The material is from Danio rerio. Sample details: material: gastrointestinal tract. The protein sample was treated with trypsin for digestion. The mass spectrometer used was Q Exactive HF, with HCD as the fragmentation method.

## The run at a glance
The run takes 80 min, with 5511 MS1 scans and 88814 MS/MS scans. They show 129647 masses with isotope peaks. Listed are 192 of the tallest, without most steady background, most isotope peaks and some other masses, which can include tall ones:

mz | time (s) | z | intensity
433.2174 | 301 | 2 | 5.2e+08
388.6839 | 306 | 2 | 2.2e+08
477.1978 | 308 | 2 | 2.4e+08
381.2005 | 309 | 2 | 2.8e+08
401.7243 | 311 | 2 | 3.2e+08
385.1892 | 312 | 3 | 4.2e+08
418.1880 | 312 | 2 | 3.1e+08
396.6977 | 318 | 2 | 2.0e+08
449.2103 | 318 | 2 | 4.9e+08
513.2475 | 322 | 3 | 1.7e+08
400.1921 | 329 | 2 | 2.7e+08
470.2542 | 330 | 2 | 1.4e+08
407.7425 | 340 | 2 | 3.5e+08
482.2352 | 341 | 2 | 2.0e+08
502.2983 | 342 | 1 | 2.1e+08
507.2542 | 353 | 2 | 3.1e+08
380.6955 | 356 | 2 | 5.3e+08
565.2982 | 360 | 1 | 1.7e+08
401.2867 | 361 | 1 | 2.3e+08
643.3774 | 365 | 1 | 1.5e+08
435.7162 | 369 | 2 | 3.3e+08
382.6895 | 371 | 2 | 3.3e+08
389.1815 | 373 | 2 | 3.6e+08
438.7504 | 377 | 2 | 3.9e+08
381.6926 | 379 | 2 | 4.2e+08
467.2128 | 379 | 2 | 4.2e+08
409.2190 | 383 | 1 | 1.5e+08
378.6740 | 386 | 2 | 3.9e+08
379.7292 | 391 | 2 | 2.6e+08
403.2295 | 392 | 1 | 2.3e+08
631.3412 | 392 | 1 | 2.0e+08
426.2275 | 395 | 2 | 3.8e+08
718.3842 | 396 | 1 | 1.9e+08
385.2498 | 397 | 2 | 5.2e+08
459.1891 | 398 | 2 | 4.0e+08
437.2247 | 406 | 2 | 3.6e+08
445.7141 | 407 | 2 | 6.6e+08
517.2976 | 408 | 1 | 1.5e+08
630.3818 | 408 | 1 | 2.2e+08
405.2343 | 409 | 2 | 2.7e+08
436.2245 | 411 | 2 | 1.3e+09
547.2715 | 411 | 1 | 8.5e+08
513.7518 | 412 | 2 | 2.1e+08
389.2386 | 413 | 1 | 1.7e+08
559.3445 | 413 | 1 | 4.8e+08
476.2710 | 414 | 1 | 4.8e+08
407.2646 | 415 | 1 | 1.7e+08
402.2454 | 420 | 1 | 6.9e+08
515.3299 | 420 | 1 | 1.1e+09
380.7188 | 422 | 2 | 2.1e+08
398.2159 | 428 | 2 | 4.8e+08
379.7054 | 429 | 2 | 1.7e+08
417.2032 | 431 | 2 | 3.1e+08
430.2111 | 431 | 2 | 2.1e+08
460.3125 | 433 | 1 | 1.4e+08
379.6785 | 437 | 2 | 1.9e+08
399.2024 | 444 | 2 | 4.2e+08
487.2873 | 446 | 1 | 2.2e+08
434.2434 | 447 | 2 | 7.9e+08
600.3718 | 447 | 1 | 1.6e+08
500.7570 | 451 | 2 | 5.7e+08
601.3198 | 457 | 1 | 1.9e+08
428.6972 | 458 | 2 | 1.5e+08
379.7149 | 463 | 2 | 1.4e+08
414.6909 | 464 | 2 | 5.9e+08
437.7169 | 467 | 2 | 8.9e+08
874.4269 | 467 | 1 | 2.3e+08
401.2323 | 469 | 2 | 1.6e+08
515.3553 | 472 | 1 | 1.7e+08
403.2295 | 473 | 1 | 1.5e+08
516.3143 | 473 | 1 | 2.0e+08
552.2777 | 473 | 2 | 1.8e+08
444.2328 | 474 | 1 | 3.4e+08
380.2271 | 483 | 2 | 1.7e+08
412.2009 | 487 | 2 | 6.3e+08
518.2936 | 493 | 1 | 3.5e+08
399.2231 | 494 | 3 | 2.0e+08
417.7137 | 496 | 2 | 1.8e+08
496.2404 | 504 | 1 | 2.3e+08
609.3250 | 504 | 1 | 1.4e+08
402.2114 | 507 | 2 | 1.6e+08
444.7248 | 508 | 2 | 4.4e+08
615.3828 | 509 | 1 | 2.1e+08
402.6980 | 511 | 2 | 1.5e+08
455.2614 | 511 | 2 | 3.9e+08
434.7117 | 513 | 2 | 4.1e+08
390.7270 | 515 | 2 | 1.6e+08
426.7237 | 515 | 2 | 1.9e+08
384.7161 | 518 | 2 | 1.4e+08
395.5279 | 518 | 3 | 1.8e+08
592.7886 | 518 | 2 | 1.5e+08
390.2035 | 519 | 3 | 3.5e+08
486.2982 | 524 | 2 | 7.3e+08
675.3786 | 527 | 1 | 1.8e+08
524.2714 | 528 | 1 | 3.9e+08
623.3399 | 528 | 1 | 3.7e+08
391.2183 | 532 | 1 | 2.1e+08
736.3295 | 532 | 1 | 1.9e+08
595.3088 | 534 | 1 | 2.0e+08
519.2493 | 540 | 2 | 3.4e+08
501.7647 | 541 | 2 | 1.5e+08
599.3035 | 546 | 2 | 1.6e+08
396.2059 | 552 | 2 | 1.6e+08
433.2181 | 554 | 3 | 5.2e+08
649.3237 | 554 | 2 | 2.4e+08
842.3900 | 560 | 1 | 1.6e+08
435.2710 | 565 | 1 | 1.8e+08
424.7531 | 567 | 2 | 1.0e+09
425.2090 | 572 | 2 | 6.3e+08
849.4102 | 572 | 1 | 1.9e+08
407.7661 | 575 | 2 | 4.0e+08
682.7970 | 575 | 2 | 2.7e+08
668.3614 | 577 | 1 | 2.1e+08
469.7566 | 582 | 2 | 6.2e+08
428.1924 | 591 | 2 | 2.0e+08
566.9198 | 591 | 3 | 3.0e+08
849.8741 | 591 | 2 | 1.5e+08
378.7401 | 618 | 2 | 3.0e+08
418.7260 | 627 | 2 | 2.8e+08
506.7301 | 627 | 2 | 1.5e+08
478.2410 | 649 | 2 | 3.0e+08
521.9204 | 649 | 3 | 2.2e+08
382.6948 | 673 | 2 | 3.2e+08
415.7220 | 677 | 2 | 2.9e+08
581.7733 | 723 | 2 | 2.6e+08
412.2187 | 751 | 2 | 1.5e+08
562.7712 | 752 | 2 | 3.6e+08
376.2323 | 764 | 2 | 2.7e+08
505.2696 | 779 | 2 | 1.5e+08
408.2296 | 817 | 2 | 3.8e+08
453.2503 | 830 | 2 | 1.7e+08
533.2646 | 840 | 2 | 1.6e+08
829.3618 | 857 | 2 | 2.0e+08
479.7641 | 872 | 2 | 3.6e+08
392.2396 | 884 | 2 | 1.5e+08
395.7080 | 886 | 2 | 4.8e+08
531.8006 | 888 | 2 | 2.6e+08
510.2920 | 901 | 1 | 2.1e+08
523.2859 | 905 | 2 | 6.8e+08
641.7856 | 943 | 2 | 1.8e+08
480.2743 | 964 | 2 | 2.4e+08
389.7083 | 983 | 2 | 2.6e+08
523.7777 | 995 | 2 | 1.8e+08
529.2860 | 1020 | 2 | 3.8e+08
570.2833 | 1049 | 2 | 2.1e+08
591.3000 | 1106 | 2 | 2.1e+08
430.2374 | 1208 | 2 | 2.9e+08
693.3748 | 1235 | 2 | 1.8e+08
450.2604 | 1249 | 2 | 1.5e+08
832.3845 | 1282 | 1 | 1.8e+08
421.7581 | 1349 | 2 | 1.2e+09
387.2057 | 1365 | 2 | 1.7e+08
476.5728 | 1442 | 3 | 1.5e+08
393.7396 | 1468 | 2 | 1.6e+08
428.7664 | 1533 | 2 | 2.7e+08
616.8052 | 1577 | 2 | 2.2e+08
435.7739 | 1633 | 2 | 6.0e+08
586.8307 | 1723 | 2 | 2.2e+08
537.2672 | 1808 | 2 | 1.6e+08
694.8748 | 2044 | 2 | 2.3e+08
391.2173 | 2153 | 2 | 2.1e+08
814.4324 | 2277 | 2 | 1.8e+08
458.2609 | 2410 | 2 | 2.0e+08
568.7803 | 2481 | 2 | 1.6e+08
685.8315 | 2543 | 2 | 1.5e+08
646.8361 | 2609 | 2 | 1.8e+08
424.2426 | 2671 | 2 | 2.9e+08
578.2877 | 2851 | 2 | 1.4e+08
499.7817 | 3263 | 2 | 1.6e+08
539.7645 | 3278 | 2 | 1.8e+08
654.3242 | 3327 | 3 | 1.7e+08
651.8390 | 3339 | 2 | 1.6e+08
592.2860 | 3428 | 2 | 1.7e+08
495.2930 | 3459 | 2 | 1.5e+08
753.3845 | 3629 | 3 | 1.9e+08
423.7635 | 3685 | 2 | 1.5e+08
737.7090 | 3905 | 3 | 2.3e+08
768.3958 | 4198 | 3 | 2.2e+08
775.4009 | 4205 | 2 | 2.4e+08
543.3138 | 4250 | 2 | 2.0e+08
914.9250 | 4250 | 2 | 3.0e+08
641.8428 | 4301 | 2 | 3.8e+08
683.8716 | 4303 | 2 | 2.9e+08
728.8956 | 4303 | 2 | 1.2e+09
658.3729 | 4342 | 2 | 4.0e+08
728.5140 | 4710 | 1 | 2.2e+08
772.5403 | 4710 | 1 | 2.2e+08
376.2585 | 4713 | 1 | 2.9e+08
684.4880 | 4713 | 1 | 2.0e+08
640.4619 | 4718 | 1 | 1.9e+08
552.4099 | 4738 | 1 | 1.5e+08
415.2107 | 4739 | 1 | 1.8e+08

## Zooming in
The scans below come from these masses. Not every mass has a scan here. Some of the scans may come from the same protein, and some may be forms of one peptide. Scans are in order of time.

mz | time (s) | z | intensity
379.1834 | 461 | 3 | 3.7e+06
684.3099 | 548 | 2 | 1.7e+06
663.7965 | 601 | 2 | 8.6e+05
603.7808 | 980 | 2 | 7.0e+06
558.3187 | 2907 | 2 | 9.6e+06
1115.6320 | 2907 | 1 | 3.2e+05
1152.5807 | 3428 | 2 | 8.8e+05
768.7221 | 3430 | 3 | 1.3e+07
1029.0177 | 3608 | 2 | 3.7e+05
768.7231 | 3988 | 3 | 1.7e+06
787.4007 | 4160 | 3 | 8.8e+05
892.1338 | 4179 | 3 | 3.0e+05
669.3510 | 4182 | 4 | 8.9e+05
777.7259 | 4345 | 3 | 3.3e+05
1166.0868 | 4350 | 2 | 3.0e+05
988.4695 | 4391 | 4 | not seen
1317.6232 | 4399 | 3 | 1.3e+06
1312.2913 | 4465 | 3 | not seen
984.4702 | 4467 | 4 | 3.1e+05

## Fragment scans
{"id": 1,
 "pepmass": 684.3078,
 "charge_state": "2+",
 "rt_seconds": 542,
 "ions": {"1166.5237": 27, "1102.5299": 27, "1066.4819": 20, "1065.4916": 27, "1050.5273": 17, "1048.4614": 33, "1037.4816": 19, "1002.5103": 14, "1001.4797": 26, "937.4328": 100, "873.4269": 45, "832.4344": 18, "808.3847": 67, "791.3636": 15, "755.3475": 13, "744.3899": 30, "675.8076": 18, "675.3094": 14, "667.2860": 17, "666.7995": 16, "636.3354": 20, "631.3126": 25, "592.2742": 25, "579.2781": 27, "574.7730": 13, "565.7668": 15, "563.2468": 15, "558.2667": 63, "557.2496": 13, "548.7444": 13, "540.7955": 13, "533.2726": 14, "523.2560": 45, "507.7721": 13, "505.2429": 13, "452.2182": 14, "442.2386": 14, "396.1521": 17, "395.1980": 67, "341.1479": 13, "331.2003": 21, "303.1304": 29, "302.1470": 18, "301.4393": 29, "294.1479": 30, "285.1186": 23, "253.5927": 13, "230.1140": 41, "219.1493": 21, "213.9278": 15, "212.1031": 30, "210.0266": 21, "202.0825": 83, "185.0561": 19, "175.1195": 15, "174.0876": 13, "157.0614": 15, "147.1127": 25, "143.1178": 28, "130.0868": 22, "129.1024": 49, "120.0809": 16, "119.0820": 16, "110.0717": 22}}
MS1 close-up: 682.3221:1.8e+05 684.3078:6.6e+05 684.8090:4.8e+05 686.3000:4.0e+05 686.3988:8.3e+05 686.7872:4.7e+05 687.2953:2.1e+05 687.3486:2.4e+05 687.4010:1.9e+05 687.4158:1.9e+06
Annotated peaks: 129.1024 = y1-18, 130.0868 = y1-17, 147.1127 = y1, 174.0876 = a2, 185.0561 = b2-17, 202.0825 = b2, 212.1031 = internal TQ-18, 230.1140 = internal TQ, 285.1186 = b3-18, 294.1479 = y2, 303.1304 = b3, 331.2003 = y3-64, 395.1980 = y3, 505.2429 = y4-18, 523.2560 = y4, 574.7730 = y9-18(2+), 636.3354 = y5, 675.3094 = prec-18(2+), 675.8076 = prec-18(2+) isotope, 744.3899 = y6-64, 791.3636 = y6-17, 808.3847 = y6, 873.4269 = y7-64, 937.4328 = y7, 1048.4614 = y8-17, 1065.4916 = y8, 1166.5237 = y9
Best candidate: SNTQED(cam)IQTM(ox)K
Certainty: 75%
Source protein: chymotrypsin (ctrb.3, Q561U4), if the peptide is right

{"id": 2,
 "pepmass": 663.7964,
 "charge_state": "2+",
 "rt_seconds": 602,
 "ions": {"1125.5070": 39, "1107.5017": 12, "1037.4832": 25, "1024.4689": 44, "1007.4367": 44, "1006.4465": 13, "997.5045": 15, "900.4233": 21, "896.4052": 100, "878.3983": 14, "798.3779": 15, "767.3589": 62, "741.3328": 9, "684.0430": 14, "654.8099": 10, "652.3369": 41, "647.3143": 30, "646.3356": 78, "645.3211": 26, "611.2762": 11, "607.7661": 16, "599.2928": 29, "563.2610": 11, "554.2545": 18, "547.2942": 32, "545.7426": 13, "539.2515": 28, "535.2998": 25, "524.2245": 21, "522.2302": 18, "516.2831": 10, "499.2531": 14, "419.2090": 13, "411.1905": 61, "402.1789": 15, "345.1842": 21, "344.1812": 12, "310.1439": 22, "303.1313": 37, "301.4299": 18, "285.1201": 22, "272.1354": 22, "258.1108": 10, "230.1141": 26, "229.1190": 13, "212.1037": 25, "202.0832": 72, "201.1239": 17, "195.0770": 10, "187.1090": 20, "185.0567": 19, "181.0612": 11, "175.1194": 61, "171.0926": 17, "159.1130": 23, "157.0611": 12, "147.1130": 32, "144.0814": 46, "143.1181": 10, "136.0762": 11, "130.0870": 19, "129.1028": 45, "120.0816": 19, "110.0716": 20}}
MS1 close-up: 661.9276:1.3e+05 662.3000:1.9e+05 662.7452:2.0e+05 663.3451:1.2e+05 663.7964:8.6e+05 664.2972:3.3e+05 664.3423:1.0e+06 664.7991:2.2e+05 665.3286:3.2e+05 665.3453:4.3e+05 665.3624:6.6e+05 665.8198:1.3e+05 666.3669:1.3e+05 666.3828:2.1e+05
Annotated peaks: 129.1028 = y1-18, 130.0870 = y1-17, 147.1130 = y1, 185.0567 = b2-17, 201.1239 = internal DI-28, 202.0832 = b2, 212.1037 = internal TQ-18, 229.1190 = internal DI, 230.1141 = internal TQ, 258.1108 = internal QE, 285.1201 = b3-18, 303.1313 = b3, 310.1439 = y2, 411.1905 = y3, 522.2302 = y4-17, 539.2515 = y4, 554.2545 = y9-18(2+), 563.2610 = y9(2+), 611.2762 = y10-18(2+), 652.3369 = y5, 767.3589 = y6, 878.3983 = y7-18, 896.4052 = y7, 1006.4465 = y8-18, 1007.4367 = y8-17, 1024.4689 = y8, 1107.5017 = y9-18, 1125.5070 = y9
Best candidate: SNTQEDIQTM(diox)K
Certainty: 90%
Source protein: chymotrypsin (ctrb.3, Q561U4)

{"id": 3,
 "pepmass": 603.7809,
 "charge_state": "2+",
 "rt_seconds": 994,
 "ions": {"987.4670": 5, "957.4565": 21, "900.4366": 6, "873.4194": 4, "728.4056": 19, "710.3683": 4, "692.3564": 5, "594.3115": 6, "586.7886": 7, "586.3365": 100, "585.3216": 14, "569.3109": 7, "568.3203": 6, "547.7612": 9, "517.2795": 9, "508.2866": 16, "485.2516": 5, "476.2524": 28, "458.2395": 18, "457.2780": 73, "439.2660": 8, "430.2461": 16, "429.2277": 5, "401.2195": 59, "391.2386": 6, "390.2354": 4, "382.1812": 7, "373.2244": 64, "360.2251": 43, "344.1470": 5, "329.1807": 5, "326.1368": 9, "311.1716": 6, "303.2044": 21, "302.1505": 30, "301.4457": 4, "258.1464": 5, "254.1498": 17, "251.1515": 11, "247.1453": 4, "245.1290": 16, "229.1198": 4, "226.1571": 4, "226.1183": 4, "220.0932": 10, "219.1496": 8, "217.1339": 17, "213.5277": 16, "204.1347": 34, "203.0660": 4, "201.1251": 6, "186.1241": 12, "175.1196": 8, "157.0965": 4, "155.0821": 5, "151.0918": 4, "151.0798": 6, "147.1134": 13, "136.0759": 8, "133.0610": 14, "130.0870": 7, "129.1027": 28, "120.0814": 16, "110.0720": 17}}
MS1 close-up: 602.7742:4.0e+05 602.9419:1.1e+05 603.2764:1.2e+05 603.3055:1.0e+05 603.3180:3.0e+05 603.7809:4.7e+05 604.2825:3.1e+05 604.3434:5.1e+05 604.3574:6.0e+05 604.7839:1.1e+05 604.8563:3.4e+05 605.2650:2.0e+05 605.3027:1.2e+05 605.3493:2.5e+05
Annotated peaks: 110.0720 = H immonium, 120.0814 = F immonium, 133.0610 = y1, 136.0759 = Y immonium, 203.0660 = y2-17, 219.1496 = a2, 220.0932 = y2, 247.1453 = b2, 485.2516 = b4, 692.3564 = b6-18, 710.3683 = b6, 873.4194 = b7, 987.4670 = b8
Best candidate: VFTHPQYNSN
Certainty: 85%
Source protein: chymotrypsin (ctrb.3, Q561U4)

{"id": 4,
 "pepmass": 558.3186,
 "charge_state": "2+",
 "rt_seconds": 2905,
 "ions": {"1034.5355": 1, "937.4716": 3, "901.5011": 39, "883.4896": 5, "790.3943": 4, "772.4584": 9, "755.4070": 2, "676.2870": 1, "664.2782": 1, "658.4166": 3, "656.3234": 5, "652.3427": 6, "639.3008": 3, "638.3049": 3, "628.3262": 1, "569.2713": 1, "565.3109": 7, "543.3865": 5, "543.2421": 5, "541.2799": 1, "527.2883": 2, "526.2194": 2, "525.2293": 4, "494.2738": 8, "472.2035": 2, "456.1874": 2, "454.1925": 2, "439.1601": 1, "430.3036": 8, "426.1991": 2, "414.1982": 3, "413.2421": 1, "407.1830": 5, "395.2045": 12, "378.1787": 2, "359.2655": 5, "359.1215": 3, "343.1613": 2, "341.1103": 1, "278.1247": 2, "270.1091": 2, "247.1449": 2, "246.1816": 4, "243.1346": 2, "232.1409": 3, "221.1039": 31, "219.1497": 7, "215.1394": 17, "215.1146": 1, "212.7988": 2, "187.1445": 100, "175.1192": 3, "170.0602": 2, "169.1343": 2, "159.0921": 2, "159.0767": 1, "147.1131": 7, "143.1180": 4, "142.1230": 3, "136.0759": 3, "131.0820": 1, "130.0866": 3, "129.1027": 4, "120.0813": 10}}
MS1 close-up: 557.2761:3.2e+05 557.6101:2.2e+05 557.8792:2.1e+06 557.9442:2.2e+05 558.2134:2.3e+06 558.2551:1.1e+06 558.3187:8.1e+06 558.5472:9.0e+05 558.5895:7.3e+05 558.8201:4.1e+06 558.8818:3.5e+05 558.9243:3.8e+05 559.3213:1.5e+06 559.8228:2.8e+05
Annotated peaks: 129.1027 = y1-18, 130.0866 = y1-17, 147.1131 = y1, 187.1445 = a2, 215.1394 = b2, 243.1346 = internal IE, 246.1816 = y2, 341.1103 = internal END-18, 343.1613 = internal NDI, 359.1215 = internal END, 359.2655 = y3, 413.2421 = internal DIAL, 414.1982 = internal NDIA, 430.3036 = y4, 472.2035 = internal IEND, 543.3865 = y5, 658.4166 = y6, 772.4584 = y7, 883.4896 = y8-18, 901.5011 = y8
Best candidate: TIENDIALVK
Certainty: 99%
Source protein: chymotrypsin (ctrb.3, Q561U4)

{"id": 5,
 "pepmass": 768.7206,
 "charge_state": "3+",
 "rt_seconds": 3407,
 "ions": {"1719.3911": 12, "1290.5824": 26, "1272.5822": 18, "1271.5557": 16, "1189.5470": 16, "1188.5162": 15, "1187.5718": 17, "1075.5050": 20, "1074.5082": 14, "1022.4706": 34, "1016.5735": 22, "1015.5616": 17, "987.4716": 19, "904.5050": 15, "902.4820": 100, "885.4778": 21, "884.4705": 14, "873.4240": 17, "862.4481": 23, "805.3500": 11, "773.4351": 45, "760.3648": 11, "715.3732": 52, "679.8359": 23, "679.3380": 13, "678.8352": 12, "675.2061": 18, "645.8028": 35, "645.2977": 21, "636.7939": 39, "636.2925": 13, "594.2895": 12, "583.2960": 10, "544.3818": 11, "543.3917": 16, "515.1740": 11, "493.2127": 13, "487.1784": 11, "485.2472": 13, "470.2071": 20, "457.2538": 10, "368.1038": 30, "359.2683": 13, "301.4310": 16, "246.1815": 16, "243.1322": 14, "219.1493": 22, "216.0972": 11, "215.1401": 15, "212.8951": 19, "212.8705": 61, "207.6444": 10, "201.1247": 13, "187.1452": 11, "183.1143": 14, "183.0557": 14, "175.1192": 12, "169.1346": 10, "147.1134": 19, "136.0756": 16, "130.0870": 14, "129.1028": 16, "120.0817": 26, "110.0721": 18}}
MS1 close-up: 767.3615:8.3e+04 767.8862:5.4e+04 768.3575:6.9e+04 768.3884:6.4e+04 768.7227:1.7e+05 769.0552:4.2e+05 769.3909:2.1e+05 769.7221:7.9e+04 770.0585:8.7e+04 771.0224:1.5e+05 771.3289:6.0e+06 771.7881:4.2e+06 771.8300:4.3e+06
Compared with scan 3, this peptide measures about 1097.59 Da heavier. Recurring here: scan 3's b4, b7 and b8.
Annotated peaks: 110.0721 = H immonium, 120.0817 = F immonium, 129.1028 = y1-18, 130.0870 = y1-17, 136.0756 = Y immonium, 147.1134 = y1, 187.1452 = internal TI-28, 215.1401 = internal TI, 216.0972 = internal NT, 219.1493 = a2, 243.1322 = b4(2+), 246.1815 = y2, 359.2683 = y3, 457.2538 = a4, 485.2472 = b4, 543.3917 = y5, 636.2925 = b11-18(2+), 636.7939 = b11-17(2+), 645.2977 = b11(2+), 773.4351 = y7, 873.4240 = b7, 884.4705 = y8-18, 902.4820 = y8, 987.4716 = b8, 1015.5616 = y9, 1074.5082 = b9, 1271.5557 = b11-18, 1272.5822 = b11-17
Best candidate: VFTHPQYNSNTIEN(deam)DIALVK
Certainty: 95%
Source protein: chymotrypsin (ctrb.3, Q561U4)

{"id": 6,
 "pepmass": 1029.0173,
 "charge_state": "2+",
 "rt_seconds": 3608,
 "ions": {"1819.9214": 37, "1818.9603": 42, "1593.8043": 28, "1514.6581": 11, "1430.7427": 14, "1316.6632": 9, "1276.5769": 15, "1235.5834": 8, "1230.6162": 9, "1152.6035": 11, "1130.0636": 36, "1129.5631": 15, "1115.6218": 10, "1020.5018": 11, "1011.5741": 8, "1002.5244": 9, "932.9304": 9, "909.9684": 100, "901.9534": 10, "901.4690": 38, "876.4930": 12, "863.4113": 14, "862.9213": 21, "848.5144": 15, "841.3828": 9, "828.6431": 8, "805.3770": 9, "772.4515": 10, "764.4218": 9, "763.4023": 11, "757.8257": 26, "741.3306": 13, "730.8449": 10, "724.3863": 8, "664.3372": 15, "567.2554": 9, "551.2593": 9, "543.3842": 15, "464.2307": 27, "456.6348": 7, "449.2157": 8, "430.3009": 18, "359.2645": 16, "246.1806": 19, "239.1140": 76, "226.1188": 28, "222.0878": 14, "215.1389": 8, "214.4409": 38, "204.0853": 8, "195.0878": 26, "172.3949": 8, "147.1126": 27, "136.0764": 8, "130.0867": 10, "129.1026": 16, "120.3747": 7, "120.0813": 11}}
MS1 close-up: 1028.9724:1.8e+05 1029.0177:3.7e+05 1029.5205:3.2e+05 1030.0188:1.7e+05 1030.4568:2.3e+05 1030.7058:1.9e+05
Compared with scan 4, this peptide measures about 941.40 Da heavier. The peaks in common include scan 4's y1, y2, y3, y4, y5 and y7.
Annotated peaks: 129.1026 = y1-18, 130.0867 = y1-17, 136.0764 = Y immonium, 147.1126 = y1, 215.1389 = internal TI, 226.1188 = internal PQ, 239.1140 = b2, 246.1806 = y2, 359.2645 = y3, 430.3009 = y4, 464.2307 = b4, 543.3842 = y5, 741.3306 = b6, 757.8257 = b13(2+), 772.4515 = y7, 841.3828 = b15-17(2+), 909.9684 = y16(2+), 1020.5018 = prec-17(2+), 1115.6218 = y10, 1430.7427 = y13, 1514.6581 = b13, 1593.8043 = y14
Best candidate: THPQYNSNTIENDIALVK
Certainty: 99%
Source protein: chymotrypsin (ctrb.3, Q561U4)

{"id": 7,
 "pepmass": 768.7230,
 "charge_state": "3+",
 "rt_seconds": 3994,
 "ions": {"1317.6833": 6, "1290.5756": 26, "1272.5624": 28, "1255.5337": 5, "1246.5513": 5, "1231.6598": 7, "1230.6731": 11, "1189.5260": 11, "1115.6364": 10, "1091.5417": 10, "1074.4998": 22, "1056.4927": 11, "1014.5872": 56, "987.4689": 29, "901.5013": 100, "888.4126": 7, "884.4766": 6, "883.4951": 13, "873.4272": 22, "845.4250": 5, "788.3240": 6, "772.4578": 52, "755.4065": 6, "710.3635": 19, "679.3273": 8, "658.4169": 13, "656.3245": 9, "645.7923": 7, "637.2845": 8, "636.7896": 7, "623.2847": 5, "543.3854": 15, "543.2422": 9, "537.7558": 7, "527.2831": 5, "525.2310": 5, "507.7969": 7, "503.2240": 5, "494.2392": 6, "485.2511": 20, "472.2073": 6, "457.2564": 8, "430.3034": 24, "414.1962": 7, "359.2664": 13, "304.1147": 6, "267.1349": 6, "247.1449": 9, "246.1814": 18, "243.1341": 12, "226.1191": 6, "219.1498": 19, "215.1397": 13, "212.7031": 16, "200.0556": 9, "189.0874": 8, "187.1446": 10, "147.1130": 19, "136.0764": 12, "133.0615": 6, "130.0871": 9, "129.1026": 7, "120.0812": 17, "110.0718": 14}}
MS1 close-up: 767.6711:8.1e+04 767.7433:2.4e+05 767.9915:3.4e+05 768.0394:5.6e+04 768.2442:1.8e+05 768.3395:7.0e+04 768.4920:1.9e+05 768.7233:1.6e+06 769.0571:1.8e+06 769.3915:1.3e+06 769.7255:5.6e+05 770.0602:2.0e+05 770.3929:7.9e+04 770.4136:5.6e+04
Same precursor as scan 5, but 10 min later. A modification may sit on another residue here, which would move the fragments between the two sites. The peaks in common include that scan's b4, b7, b8, b9, y1, y2, y3 and y5.
Annotated peaks: 110.0718 = H immonium, 120.0812 = F immonium, 129.1026 = y1-18, 130.0871 = y1-17, 136.0764 = Y immonium, 147.1130 = y1, 187.1446 = internal TI-28, 215.1397 = internal TI, 219.1498 = a2, 226.1191 = internal PQ, 243.1341 = internal IE, 246.1814 = y2, 247.1449 = b2, 304.1147 = internal SN(deam)T, 359.2664 = y3, 414.1962 = internal NDIA, 430.3034 = y4, 457.2564 = a4, 472.2073 = internal IEND, 485.2511 = b4, 494.2392 = b8(2+), 503.2240 = internal PQYN, 507.7969 = y9(2+), 537.7558 = b9(2+), 543.3854 = y5, 636.7896 = b11-18(2+), 637.2845 = b11-17(2+), 645.7923 = b11(2+), 658.4169 = y6, 710.3635 = b6, 772.4578 = y7, 873.4272 = b7, 883.4951 = y8-18, 884.4766 = y8-17, 901.5013 = y8, 987.4689 = b8, 1014.5872 = y9, 1056.4927 = b9-18, 1074.4998 = b9, 1115.6364 = y10, 1189.5260 = b10, 1272.5624 = b11-18, 1290.5756 = b11, 1317.6833 = y12
Best candidate: VFTHPQYNSN(deam)TIENDIALVK
Certainty: 99%
Source protein: chymotrypsin (ctrb.3, Q561U4)

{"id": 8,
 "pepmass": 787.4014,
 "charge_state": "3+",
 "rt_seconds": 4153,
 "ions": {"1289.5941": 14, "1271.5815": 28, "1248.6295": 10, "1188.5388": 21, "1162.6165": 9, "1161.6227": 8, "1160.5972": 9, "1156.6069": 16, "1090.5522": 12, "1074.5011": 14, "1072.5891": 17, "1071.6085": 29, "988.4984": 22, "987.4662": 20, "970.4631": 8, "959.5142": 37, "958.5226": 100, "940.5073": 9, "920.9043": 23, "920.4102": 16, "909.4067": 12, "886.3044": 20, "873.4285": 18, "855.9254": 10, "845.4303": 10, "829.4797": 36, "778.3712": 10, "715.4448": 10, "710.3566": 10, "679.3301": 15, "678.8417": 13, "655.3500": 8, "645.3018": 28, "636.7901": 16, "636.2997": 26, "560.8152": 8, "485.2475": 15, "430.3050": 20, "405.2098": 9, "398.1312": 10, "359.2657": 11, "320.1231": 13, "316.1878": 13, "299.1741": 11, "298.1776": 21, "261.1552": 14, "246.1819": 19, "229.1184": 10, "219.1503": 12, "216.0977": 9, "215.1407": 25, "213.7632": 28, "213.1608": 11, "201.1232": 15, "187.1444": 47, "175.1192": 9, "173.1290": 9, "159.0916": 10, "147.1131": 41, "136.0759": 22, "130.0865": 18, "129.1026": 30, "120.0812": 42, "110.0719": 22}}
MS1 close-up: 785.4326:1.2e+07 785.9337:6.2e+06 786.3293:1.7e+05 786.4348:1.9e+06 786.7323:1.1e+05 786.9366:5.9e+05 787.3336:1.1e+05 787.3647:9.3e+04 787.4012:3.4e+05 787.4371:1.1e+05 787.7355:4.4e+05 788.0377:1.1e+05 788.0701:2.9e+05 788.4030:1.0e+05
Relative to scan 7, the neutral mass is about 56.04 Da heavier. Shared peaks include scan 7's b6, b7, b8, b9, y1, y2, y3 and y4.
Annotated peaks: 110.0719 = H immonium, 120.0812 = F immonium, 129.1026 = y1-18, 130.0865 = y1-17, 136.0759 = Y immonium, 147.1131 = y1, 187.1444 = internal TI-28, 213.1608 = internal LV, 215.1407 = internal TI, 216.0977 = internal NT, 219.1503 = a2, 246.1819 = y2, 359.2657 = y3, 430.3050 = y4, 485.2475 = b4, 636.2997 = b11-18(2+), 636.7901 = b11-17(2+), 645.3018 = b11(2+), 710.3566 = b6, 829.4797 = y7, 845.4303 = a7, 873.4285 = b7, 909.4067 = b15(2+), 940.5073 = y8-18, 958.5226 = y8, 987.4662 = b8, 1071.6085 = y9, 1074.5011 = b9, 1188.5388 = b10, 1271.5815 = b11-18, 1289.5941 = b11
Best candidate: VFTHPQYNSNTIEND(cam)IALVK
Certainty: 75%
Source protein: chymotrypsin (ctrb.3, Q561U4), if the peptide is right

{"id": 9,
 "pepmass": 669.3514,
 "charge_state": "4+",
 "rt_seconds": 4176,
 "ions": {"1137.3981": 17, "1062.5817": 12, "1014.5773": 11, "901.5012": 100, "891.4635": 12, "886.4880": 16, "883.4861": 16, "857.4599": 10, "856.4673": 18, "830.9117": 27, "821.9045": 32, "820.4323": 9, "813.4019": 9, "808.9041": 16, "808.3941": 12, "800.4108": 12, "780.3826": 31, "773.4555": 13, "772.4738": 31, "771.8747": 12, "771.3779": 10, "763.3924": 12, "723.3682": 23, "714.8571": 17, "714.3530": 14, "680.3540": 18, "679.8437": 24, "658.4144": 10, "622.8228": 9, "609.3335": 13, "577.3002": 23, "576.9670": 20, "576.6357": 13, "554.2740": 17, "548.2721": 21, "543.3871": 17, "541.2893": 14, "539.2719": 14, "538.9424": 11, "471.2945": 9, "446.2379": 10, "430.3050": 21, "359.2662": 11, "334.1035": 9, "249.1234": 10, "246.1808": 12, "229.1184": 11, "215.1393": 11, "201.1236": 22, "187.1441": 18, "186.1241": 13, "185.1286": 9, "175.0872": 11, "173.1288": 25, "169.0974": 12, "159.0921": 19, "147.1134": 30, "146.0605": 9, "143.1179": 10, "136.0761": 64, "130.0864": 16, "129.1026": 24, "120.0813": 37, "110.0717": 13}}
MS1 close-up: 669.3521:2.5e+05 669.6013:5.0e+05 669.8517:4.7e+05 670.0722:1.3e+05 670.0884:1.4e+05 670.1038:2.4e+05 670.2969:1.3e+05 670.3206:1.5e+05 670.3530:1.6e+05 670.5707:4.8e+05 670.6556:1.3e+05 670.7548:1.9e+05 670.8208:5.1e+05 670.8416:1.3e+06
Annotated peaks: 110.0717 = H immonium, 120.0813 = F immonium, 129.1026 = y1-18, 130.0864 = y1-17, 136.0761 = Y immonium, 147.1134 = y1, 169.0974 = b2-18, 185.1286 = internal IA, 187.1441 = internal TI-28, 201.1236 = internal DI-28, 215.1393 = internal TI, 229.1184 = internal DI, 246.1808 = y2, 249.1234 = internal FT, 359.2662 = y3, 430.3050 = y4, 471.2945 = b4, 541.2893 = b9(2+), 543.3871 = y5, 554.2740 = b14(3+), 622.8228 = b10(2+), 658.4144 = y6, 679.8437 = b11(2+), 714.3530 = b12-18(2+), 714.8571 = b12-17(2+), 723.3682 = b12(2+), 771.3779 = b13-18(2+), 771.8747 = b13-17(2+), 780.3826 = b13(2+), 821.9045 = b14-18(2+), 830.9117 = b14(2+), 856.4673 = b7, 883.4861 = y8-18, 901.5012 = y8, 1014.5773 = y9
Best candidate: VSK(cam)VFTHPQYNSNTIENDIALVK
Certainty: 50%
Runners-up: (cam)-VSKVFTHPQYNSNTIENDIALVK, probability 15%; VSKVFTH(cam)PQYNSNTIENDIALVK, probability 10%
Source protein: chymotrypsin (ctrb.3, Q561U4), if the peptide is right

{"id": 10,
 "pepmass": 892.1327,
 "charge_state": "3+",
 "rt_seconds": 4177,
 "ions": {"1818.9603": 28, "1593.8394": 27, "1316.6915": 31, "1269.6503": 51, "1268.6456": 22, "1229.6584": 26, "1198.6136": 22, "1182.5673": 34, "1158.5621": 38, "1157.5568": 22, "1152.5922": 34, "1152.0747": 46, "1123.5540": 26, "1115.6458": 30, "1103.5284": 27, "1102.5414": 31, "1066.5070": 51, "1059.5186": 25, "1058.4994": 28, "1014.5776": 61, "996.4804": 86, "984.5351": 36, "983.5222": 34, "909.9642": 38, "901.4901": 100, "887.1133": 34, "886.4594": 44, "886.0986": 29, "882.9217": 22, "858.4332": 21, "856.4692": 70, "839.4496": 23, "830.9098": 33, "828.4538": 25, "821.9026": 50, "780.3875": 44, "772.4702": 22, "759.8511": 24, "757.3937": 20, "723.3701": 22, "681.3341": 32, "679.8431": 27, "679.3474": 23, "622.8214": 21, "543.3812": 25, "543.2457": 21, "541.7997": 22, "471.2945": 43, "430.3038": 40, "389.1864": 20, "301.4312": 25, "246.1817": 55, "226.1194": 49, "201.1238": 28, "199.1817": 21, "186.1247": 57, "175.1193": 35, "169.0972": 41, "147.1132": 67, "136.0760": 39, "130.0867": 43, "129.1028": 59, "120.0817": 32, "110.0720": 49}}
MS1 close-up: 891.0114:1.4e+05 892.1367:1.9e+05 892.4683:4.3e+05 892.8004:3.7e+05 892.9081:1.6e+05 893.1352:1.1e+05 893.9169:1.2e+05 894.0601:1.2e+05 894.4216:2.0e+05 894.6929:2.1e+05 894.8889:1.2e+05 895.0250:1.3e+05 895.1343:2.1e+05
Relative to scan 6, this peptide measures about 617.36 Da heavier. Recurring here: that scan's y1, y2, y4, y5, y10 and y16(2+). Moved by the same mass, divided by the ion's charge: that scan's b2 to 856.4692 (b7 here), b13(2+) to 1066.5070 (b18(2+) here).
Annotated peaks: 110.0720 = H immonium, 120.0817 = F immonium, 129.1028 = y1-18, 130.0867 = y1-17, 136.0760 = Y immonium, 147.1132 = y1, 169.0972 = b2-18, 226.1194 = internal PQ, 246.1817 = y2, 430.3038 = y4, 471.2945 = b4, 543.3812 = y5, 622.8214 = b10(2+), 679.8431 = b11(2+), 723.3701 = b12(2+), 772.4702 = y7, 780.3875 = b13(2+), 821.9026 = b14-18(2+), 830.9098 = b14(2+), 839.4496 = b7-17, 856.4692 = b7, 886.4594 = prec-17(3+), 901.4901 = y8, 909.9642 = y16(2+), 1014.5776 = y9, 1066.5070 = b18(2+), 1102.5414 = y19(2+), 1115.6458 = y10, 1152.0747 = y20(2+), 1158.5621 = b20(2+), 1229.6584 = y11, 1316.6915 = y12, 1593.8394 = y14
Best candidate: VSK(cam)VFTHPQYNSNTIENDIALVK
Certainty: 50%
Runners-up: (cam)-VSKVFTHPQYNSNTIENDIALVK, probability 20%
Source protein: chymotrypsin (ctrb.3, Q561U4), if the peptide is right

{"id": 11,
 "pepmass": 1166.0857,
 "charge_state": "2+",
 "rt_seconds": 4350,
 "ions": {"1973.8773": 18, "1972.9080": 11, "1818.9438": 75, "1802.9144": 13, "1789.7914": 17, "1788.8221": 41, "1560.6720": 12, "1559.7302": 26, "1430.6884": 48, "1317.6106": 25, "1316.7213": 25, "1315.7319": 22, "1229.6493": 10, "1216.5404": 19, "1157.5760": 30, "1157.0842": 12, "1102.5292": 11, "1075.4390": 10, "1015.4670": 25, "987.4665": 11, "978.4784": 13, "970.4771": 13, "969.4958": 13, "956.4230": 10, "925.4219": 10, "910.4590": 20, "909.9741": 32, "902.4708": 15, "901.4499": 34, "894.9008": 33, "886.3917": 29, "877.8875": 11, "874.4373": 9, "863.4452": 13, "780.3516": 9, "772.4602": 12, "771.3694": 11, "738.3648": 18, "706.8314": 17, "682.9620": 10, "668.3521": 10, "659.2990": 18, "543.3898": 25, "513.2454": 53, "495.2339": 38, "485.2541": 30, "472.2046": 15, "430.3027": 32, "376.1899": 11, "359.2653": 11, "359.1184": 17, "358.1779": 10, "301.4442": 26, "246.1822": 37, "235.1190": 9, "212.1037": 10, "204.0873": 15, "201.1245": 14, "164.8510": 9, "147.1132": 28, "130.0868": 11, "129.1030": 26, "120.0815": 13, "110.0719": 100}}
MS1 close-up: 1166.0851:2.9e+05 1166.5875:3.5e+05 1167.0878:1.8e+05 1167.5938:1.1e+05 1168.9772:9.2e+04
Against scan 7, the neutral mass is about 27.01 Da heavier. Shared peaks include that scan's y1, y2, y3, y4, y5 and y7. Shifted by that mass, divided by the ion's charge: scan 7's b10 to 1216.5404, b11 to 1317.6106, b11(2+) to 659.2990.
Annotated peaks: 110.0719 = H immonium, 120.0815 = F immonium, 129.1030 = y1-18, 130.0868 = y1-17, 147.1132 = y1, 235.1190 = internal HP, 246.1822 = y2, 358.1779 = b3-18, 359.1184 = internal END, 359.2653 = y3, 376.1899 = b3, 430.3027 = y4, 472.2046 = internal IEND, 485.2541 = a4, 495.2339 = b4-18, 513.2454 = b4, 543.3898 = y5, 659.2990 = b11(2+), 706.8314 = b12-18(2+), 738.3648 = b6, 771.3694 = b13-18(2+), 772.4602 = y7, 780.3516 = b13(2+), 886.3917 = b15-17(2+), 894.9008 = b15(2+), 901.4499 = y16-17(2+), 909.9741 = y16(2+), 969.4958 = y17-18(2+), 978.4784 = y17(2+), 987.4665 = a8, 1015.4670 = b8, 1157.0842 = prec-18(2+), 1157.5760 = prec-17(2+), 1216.5404 = b10, 1229.6493 = y11, 1316.7213 = y12, 1317.6106 = b11, 1430.6884 = b12, 1559.7302 = b13, 1818.9438 = y16, 1972.9080 = b17
Best candidate: (fo)-VFTHPQYNSNTIENDIALVK
Certainty: 65%
Runners-up: VFT(fo)HPQYNSNTIENDIALVK, probability 15%
Source protein: chymotrypsin (ctrb.3, Q561U4), if the peptide is right

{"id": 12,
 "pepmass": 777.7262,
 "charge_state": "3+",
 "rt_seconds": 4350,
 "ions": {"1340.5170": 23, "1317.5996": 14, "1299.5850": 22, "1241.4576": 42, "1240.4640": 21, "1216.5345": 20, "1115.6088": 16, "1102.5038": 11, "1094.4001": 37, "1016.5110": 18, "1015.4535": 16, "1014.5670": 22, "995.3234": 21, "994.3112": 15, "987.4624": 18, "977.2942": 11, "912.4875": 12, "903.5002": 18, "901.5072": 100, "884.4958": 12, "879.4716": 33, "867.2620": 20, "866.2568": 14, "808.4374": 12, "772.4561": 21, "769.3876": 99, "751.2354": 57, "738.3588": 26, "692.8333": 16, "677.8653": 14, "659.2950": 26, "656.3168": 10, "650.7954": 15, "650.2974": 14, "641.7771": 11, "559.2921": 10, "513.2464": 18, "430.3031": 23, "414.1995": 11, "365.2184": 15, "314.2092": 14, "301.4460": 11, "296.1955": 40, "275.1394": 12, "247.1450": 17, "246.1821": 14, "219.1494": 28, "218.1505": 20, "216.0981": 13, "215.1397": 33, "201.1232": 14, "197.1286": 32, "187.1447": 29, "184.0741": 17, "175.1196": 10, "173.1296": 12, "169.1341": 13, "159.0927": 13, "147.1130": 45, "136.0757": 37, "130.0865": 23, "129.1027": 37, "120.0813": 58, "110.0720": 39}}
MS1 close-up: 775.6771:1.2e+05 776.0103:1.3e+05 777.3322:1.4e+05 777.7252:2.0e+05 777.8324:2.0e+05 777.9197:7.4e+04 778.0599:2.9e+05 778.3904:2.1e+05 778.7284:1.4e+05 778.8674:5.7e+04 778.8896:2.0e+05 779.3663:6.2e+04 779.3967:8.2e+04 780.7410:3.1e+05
Annotated peaks: 110.0720 = H immonium, 120.0813 = F immonium, 129.1027 = y1-18, 130.0865 = y1-17, 136.0757 = Y immonium, 147.1130 = y1, 187.1447 = internal TI-28, 197.1286 = internal TI-18, 215.1397 = internal TI, 216.0981 = internal NT, 246.1821 = y2, 247.1450 = a2, 275.1394 = b2, 414.1995 = internal NDIA, 430.3031 = y4, 513.2464 = b4, 650.2974 = b11-18(2+), 650.7954 = b11-17(2+), 659.2950 = b11(2+), 738.3588 = b6, 772.4561 = y7, 901.5072 = y8, 1014.5670 = y9, 1015.4535 = b8, 1102.5038 = b9, 1115.6088 = y10, 1216.5345 = b10, 1299.5850 = b11-18, 1317.5996 = b11
Best candidate: (fo)-VFTHPQYNSNTIENDIALVK
Certainty: 50%
Runners-up: VFT(fo)HPQYNSNTIENDIALVK, probability 20%
Source protein: chymotrypsin (ctrb.3, Q561U4), if the peptide is right

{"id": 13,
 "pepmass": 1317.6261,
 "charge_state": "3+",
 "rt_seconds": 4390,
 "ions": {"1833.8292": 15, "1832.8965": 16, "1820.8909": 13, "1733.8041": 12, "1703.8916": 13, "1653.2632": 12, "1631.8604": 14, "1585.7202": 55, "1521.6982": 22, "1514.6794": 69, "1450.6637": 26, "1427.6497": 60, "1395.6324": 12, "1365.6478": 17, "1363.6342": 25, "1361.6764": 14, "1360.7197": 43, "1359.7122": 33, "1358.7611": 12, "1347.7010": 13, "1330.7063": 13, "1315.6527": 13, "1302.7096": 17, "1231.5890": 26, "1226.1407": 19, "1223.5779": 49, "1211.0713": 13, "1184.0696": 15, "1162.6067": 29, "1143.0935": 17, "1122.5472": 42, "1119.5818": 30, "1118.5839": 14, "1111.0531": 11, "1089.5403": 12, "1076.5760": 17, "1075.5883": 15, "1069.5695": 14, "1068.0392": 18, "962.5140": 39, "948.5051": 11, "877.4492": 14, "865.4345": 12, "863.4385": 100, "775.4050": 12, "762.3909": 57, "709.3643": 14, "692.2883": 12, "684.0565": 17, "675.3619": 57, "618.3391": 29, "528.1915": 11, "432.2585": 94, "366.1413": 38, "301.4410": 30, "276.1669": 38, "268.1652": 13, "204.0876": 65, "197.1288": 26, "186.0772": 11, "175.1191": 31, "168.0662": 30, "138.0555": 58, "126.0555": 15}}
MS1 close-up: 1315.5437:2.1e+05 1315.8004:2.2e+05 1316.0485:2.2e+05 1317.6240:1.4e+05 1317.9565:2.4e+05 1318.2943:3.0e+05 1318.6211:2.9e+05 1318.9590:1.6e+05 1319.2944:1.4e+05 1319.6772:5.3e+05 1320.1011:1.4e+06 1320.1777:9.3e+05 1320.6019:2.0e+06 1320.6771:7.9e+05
Annotated peaks: 175.1191 = y1, 197.1288 = b2-18, 268.1652 = b3-18, 276.1669 = y2, 432.2585 = y4, 618.3391 = y5, 675.3619 = y6, 762.3909 = y7, 863.4385 = y8, 962.5140 = y9, 1075.5883 = b11, 1122.5472 = y10, 1162.6067 = b12, 1223.5779 = y11, 1358.7611 = b14, 1427.6497 = y13, 1514.6794 = y14, 1585.7202 = y15, 1631.8604 = b16
Best candidate: LTAPASLNAHVSPVC(cam)LAEASDNFASGM(ox)TC(cam)VTSGWGVTR
Certainty: 90%
Source protein: chymotrypsin (ctrb.3, Q561U4)

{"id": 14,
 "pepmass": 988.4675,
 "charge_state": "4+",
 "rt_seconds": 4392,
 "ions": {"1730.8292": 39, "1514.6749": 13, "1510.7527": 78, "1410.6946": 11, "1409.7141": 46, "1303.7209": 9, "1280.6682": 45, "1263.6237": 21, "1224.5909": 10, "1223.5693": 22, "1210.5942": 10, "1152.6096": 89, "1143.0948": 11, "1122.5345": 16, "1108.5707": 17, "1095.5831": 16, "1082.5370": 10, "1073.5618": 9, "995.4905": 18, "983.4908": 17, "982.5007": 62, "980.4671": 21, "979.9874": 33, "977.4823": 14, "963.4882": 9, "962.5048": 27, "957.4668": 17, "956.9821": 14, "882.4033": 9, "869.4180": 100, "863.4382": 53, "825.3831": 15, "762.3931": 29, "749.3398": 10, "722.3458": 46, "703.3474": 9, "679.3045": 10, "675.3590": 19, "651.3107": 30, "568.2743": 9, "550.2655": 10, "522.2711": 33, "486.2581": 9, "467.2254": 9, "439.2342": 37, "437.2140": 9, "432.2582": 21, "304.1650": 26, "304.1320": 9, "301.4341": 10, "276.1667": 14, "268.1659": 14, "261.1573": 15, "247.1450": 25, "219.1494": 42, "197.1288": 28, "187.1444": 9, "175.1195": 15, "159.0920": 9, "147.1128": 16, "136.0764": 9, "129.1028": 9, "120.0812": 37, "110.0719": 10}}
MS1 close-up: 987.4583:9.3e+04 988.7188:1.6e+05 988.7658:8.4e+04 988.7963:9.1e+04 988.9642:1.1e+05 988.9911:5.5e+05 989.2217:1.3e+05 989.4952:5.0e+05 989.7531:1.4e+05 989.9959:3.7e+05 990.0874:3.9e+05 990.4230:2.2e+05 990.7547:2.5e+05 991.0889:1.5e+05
The same neutral mass as scan 13, in a different charge state and at about the same time. The peaks in common include that scan's y4, y6, y7, y8, y9, y10, y11 and y14.
Annotated peaks: 110.0719 = H immonium, 120.0812 = F immonium, 159.0920 = W immonium, 175.1195 = y1, 187.1444 = a2, 197.1288 = b2-18, 268.1659 = b3-18, 276.1667 = y2, 432.2582 = y4, 675.3590 = y6, 762.3931 = y7, 863.4382 = y8, 962.5048 = y9, 1122.5345 = y10, 1210.5942 = b24-17(2+), 1223.5693 = y11, 1514.6749 = y14
Best candidate: LTAPASLNAHVSPVC(cam)LAEASDNFASGM(ox)TC(cam)VTSGWGVTR
Certainty: 90%
Source protein: chymotrypsin (ctrb.3, Q561U4)
Likely interfering peptide: FVGYTEQGLIFAENFNK (2+), giving 147.1128 = y1, 247.1450 = b2, 261.1573 = y2, 304.1650 = b3, 522.2711 = y4, 568.2743 = b5, 651.3107 = y5, 722.3458 = y6, 825.3831 = b7, 869.4180 = y7, 882.4033 = b8, 982.5007 = y8, 995.4905 = b9, 1095.5831 = y9, 1108.5707 = b10, 1152.6096 = y10, 1280.6682 = y11, 1409.7141 = y12, 1510.7527 = y13

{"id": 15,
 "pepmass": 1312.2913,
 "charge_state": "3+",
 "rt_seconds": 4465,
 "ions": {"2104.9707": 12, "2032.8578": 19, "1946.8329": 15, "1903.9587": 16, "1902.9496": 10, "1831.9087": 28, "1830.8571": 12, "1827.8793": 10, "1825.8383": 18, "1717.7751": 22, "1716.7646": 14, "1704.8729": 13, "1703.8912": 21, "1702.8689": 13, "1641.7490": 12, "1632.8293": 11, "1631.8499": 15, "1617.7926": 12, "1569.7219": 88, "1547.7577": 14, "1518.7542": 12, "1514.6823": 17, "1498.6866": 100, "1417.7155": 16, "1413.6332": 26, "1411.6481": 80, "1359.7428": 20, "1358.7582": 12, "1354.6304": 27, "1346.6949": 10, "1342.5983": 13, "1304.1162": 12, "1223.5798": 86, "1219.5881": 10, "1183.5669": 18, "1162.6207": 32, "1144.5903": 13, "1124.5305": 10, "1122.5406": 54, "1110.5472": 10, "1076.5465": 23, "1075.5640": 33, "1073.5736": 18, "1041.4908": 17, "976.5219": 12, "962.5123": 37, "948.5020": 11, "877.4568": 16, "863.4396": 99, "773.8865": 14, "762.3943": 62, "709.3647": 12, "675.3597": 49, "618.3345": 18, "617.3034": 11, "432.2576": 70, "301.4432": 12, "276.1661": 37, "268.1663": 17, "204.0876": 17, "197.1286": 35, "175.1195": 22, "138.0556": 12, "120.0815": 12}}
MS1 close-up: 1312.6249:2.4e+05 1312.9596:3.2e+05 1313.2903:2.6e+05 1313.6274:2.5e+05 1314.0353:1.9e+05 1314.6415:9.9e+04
Against scan 14, this peptide measures about 15.99 Da lighter. Recurring here: that scan's y2, y4, y6, y7, y8, y9, y10 and y11. Shifted by that mass: that scan's y14 to 1498.6866.
Annotated peaks: 120.0815 = F immonium, 175.1195 = y1, 197.1286 = b2-18, 268.1663 = b3-18, 276.1661 = y2, 432.2576 = y4, 618.3345 = y5, 675.3597 = y6, 762.3943 = y7, 863.4396 = y8, 962.5123 = y9, 976.5219 = b10, 1122.5406 = y10, 1144.5903 = b12-18, 1162.6207 = b12, 1183.5669 = b23(2+), 1223.5798 = y11, 1354.6304 = y12, 1358.7582 = b14, 1411.6481 = y13, 1498.6866 = y14, 1518.7542 = b15, 1569.7219 = y15, 1631.8499 = b16, 1702.8689 = b17, 1716.7646 = y16, 1717.7751 = y16 isotope, 1830.8571 = y17, 1831.9087 = b18, 1902.9496 = b19, 1903.9587 = b19 isotope, 2032.8578 = y19
Best candidate: LTAPASLNAHVSPVC(cam)LAEASDNFASGMTC(cam)VTSGWGVTR
Certainty: 99%
Source protein: chymotrypsin (ctrb.3, Q561U4)

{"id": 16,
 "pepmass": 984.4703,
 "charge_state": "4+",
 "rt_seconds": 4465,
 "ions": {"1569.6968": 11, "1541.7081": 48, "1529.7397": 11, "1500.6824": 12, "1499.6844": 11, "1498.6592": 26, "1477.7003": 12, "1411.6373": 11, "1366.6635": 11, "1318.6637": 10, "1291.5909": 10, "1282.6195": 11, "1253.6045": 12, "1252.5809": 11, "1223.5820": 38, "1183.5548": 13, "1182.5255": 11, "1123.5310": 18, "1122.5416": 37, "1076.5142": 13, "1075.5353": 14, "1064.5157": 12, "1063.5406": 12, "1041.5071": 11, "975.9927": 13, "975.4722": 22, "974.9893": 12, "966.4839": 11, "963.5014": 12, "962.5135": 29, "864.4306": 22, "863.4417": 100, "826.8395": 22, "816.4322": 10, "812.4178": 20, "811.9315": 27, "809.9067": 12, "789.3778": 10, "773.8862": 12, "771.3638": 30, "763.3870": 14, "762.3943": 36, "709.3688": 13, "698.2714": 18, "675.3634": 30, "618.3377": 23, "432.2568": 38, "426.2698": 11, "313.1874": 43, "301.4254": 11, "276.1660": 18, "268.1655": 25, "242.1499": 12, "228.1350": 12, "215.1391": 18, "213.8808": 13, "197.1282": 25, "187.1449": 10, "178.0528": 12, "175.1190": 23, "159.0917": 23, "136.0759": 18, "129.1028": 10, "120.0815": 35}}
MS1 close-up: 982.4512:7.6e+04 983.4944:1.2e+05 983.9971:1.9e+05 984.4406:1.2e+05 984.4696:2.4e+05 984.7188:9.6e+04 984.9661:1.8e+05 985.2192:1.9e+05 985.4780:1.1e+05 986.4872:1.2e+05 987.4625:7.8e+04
The same neutral mass as scan 15, at another charge and at about the same time. Shared peaks include scan 15's y7, y8, y9, y10, y11, y13, y14 and y15.
Annotated peaks: 120.0815 = F immonium, 159.0917 = W immonium, 175.1190 = y1, 187.1449 = a2, 197.1282 = b2-18, 215.1391 = b2, 228.1350 = internal LN, 268.1655 = b3-18, 276.1660 = y2, 432.2568 = y4, 618.3377 = y5, 675.3634 = y6, 762.3943 = y7, 816.4322 = b16(2+), 863.4417 = y8, 962.5135 = y9, 1122.5416 = y10, 1183.5548 = b23(2+), 1223.5820 = y11, 1253.6045 = b25-18(2+), 1282.6195 = b26-17(2+), 1411.6373 = y13, 1498.6592 = y14, 1569.6968 = y15
Best candidate: LTAPASLNAHVSPVC(cam)LAEASDNFASGMTC(cam)VTSGWGVTR
Certainty: 90%
Source protein: chymotrypsin (ctrb.3, Q561U4)

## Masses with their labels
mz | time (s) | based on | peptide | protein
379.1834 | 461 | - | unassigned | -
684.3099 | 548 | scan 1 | SNTQED(cam)IQTM(ox)K (uncertain) | ctrb.3, if the peptide is right
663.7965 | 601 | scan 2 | SNTQEDIQTM(diox)K | ctrb.3
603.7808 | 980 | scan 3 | VFTHPQYNSN | ctrb.3
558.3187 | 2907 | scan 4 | TIENDIALVK | ctrb.3
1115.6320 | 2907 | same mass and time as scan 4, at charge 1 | TIENDIALVK | ctrb.3
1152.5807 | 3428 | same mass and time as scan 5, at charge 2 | VFTHPQYNSNTIEN(deam)DIALVK | ctrb.3
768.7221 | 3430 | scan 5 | VFTHPQYNSNTIEN(deam)DIALVK | ctrb.3
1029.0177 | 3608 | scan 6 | THPQYNSNTIENDIALVK | ctrb.3
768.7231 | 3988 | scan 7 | VFTHPQYNSN(deam)TIENDIALVK | ctrb.3
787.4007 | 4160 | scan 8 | VFTHPQYNSNTIEND(cam)IALVK (uncertain) | ctrb.3, if the peptide is right
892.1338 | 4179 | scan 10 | VSK(cam)VFTHPQYNSNTIENDIALVK (uncertain) | ctrb.3, if the peptide is right
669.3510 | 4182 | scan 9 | VSK(cam)VFTHPQYNSNTIENDIALVK (only a guess) | ctrb.3, if the peptide is right
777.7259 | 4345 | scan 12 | (fo)-VFTHPQYNSNTIENDIALVK (only a guess) | ctrb.3, if the peptide is right
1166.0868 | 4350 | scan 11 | (fo)-VFTHPQYNSNTIENDIALVK (uncertain) | ctrb.3, if the peptide is right
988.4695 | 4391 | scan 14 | LTAPASLNAHVSPVC(cam)LAEASDNFASGM(ox)TC(cam)VTSGWGVTR | ctrb.3
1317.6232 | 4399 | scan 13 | LTAPASLNAHVSPVC(cam)LAEASDNFASGM(ox)TC(cam)VTSGWGVTR | ctrb.3
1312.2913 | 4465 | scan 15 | LTAPASLNAHVSPVC(cam)LAEASDNFASGMTC(cam)VTSGWGVTR | ctrb.3
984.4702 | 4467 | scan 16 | LTAPASLNAHVSPVC(cam)LAEASDNFASGMTC(cam)VTSGWGVTR | ctrb.3

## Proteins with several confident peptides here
- Scans 2, 3, 4, 5, 6, 7, 13, 14, 15 and 16: 6 peptides of chymotrypsin (ctrb.3, Q561U4). These scans cover residues 94-104 and 108-165 of its 265 residues. Scans 1, 8, 9, 10, 11 and 12 may belong here too.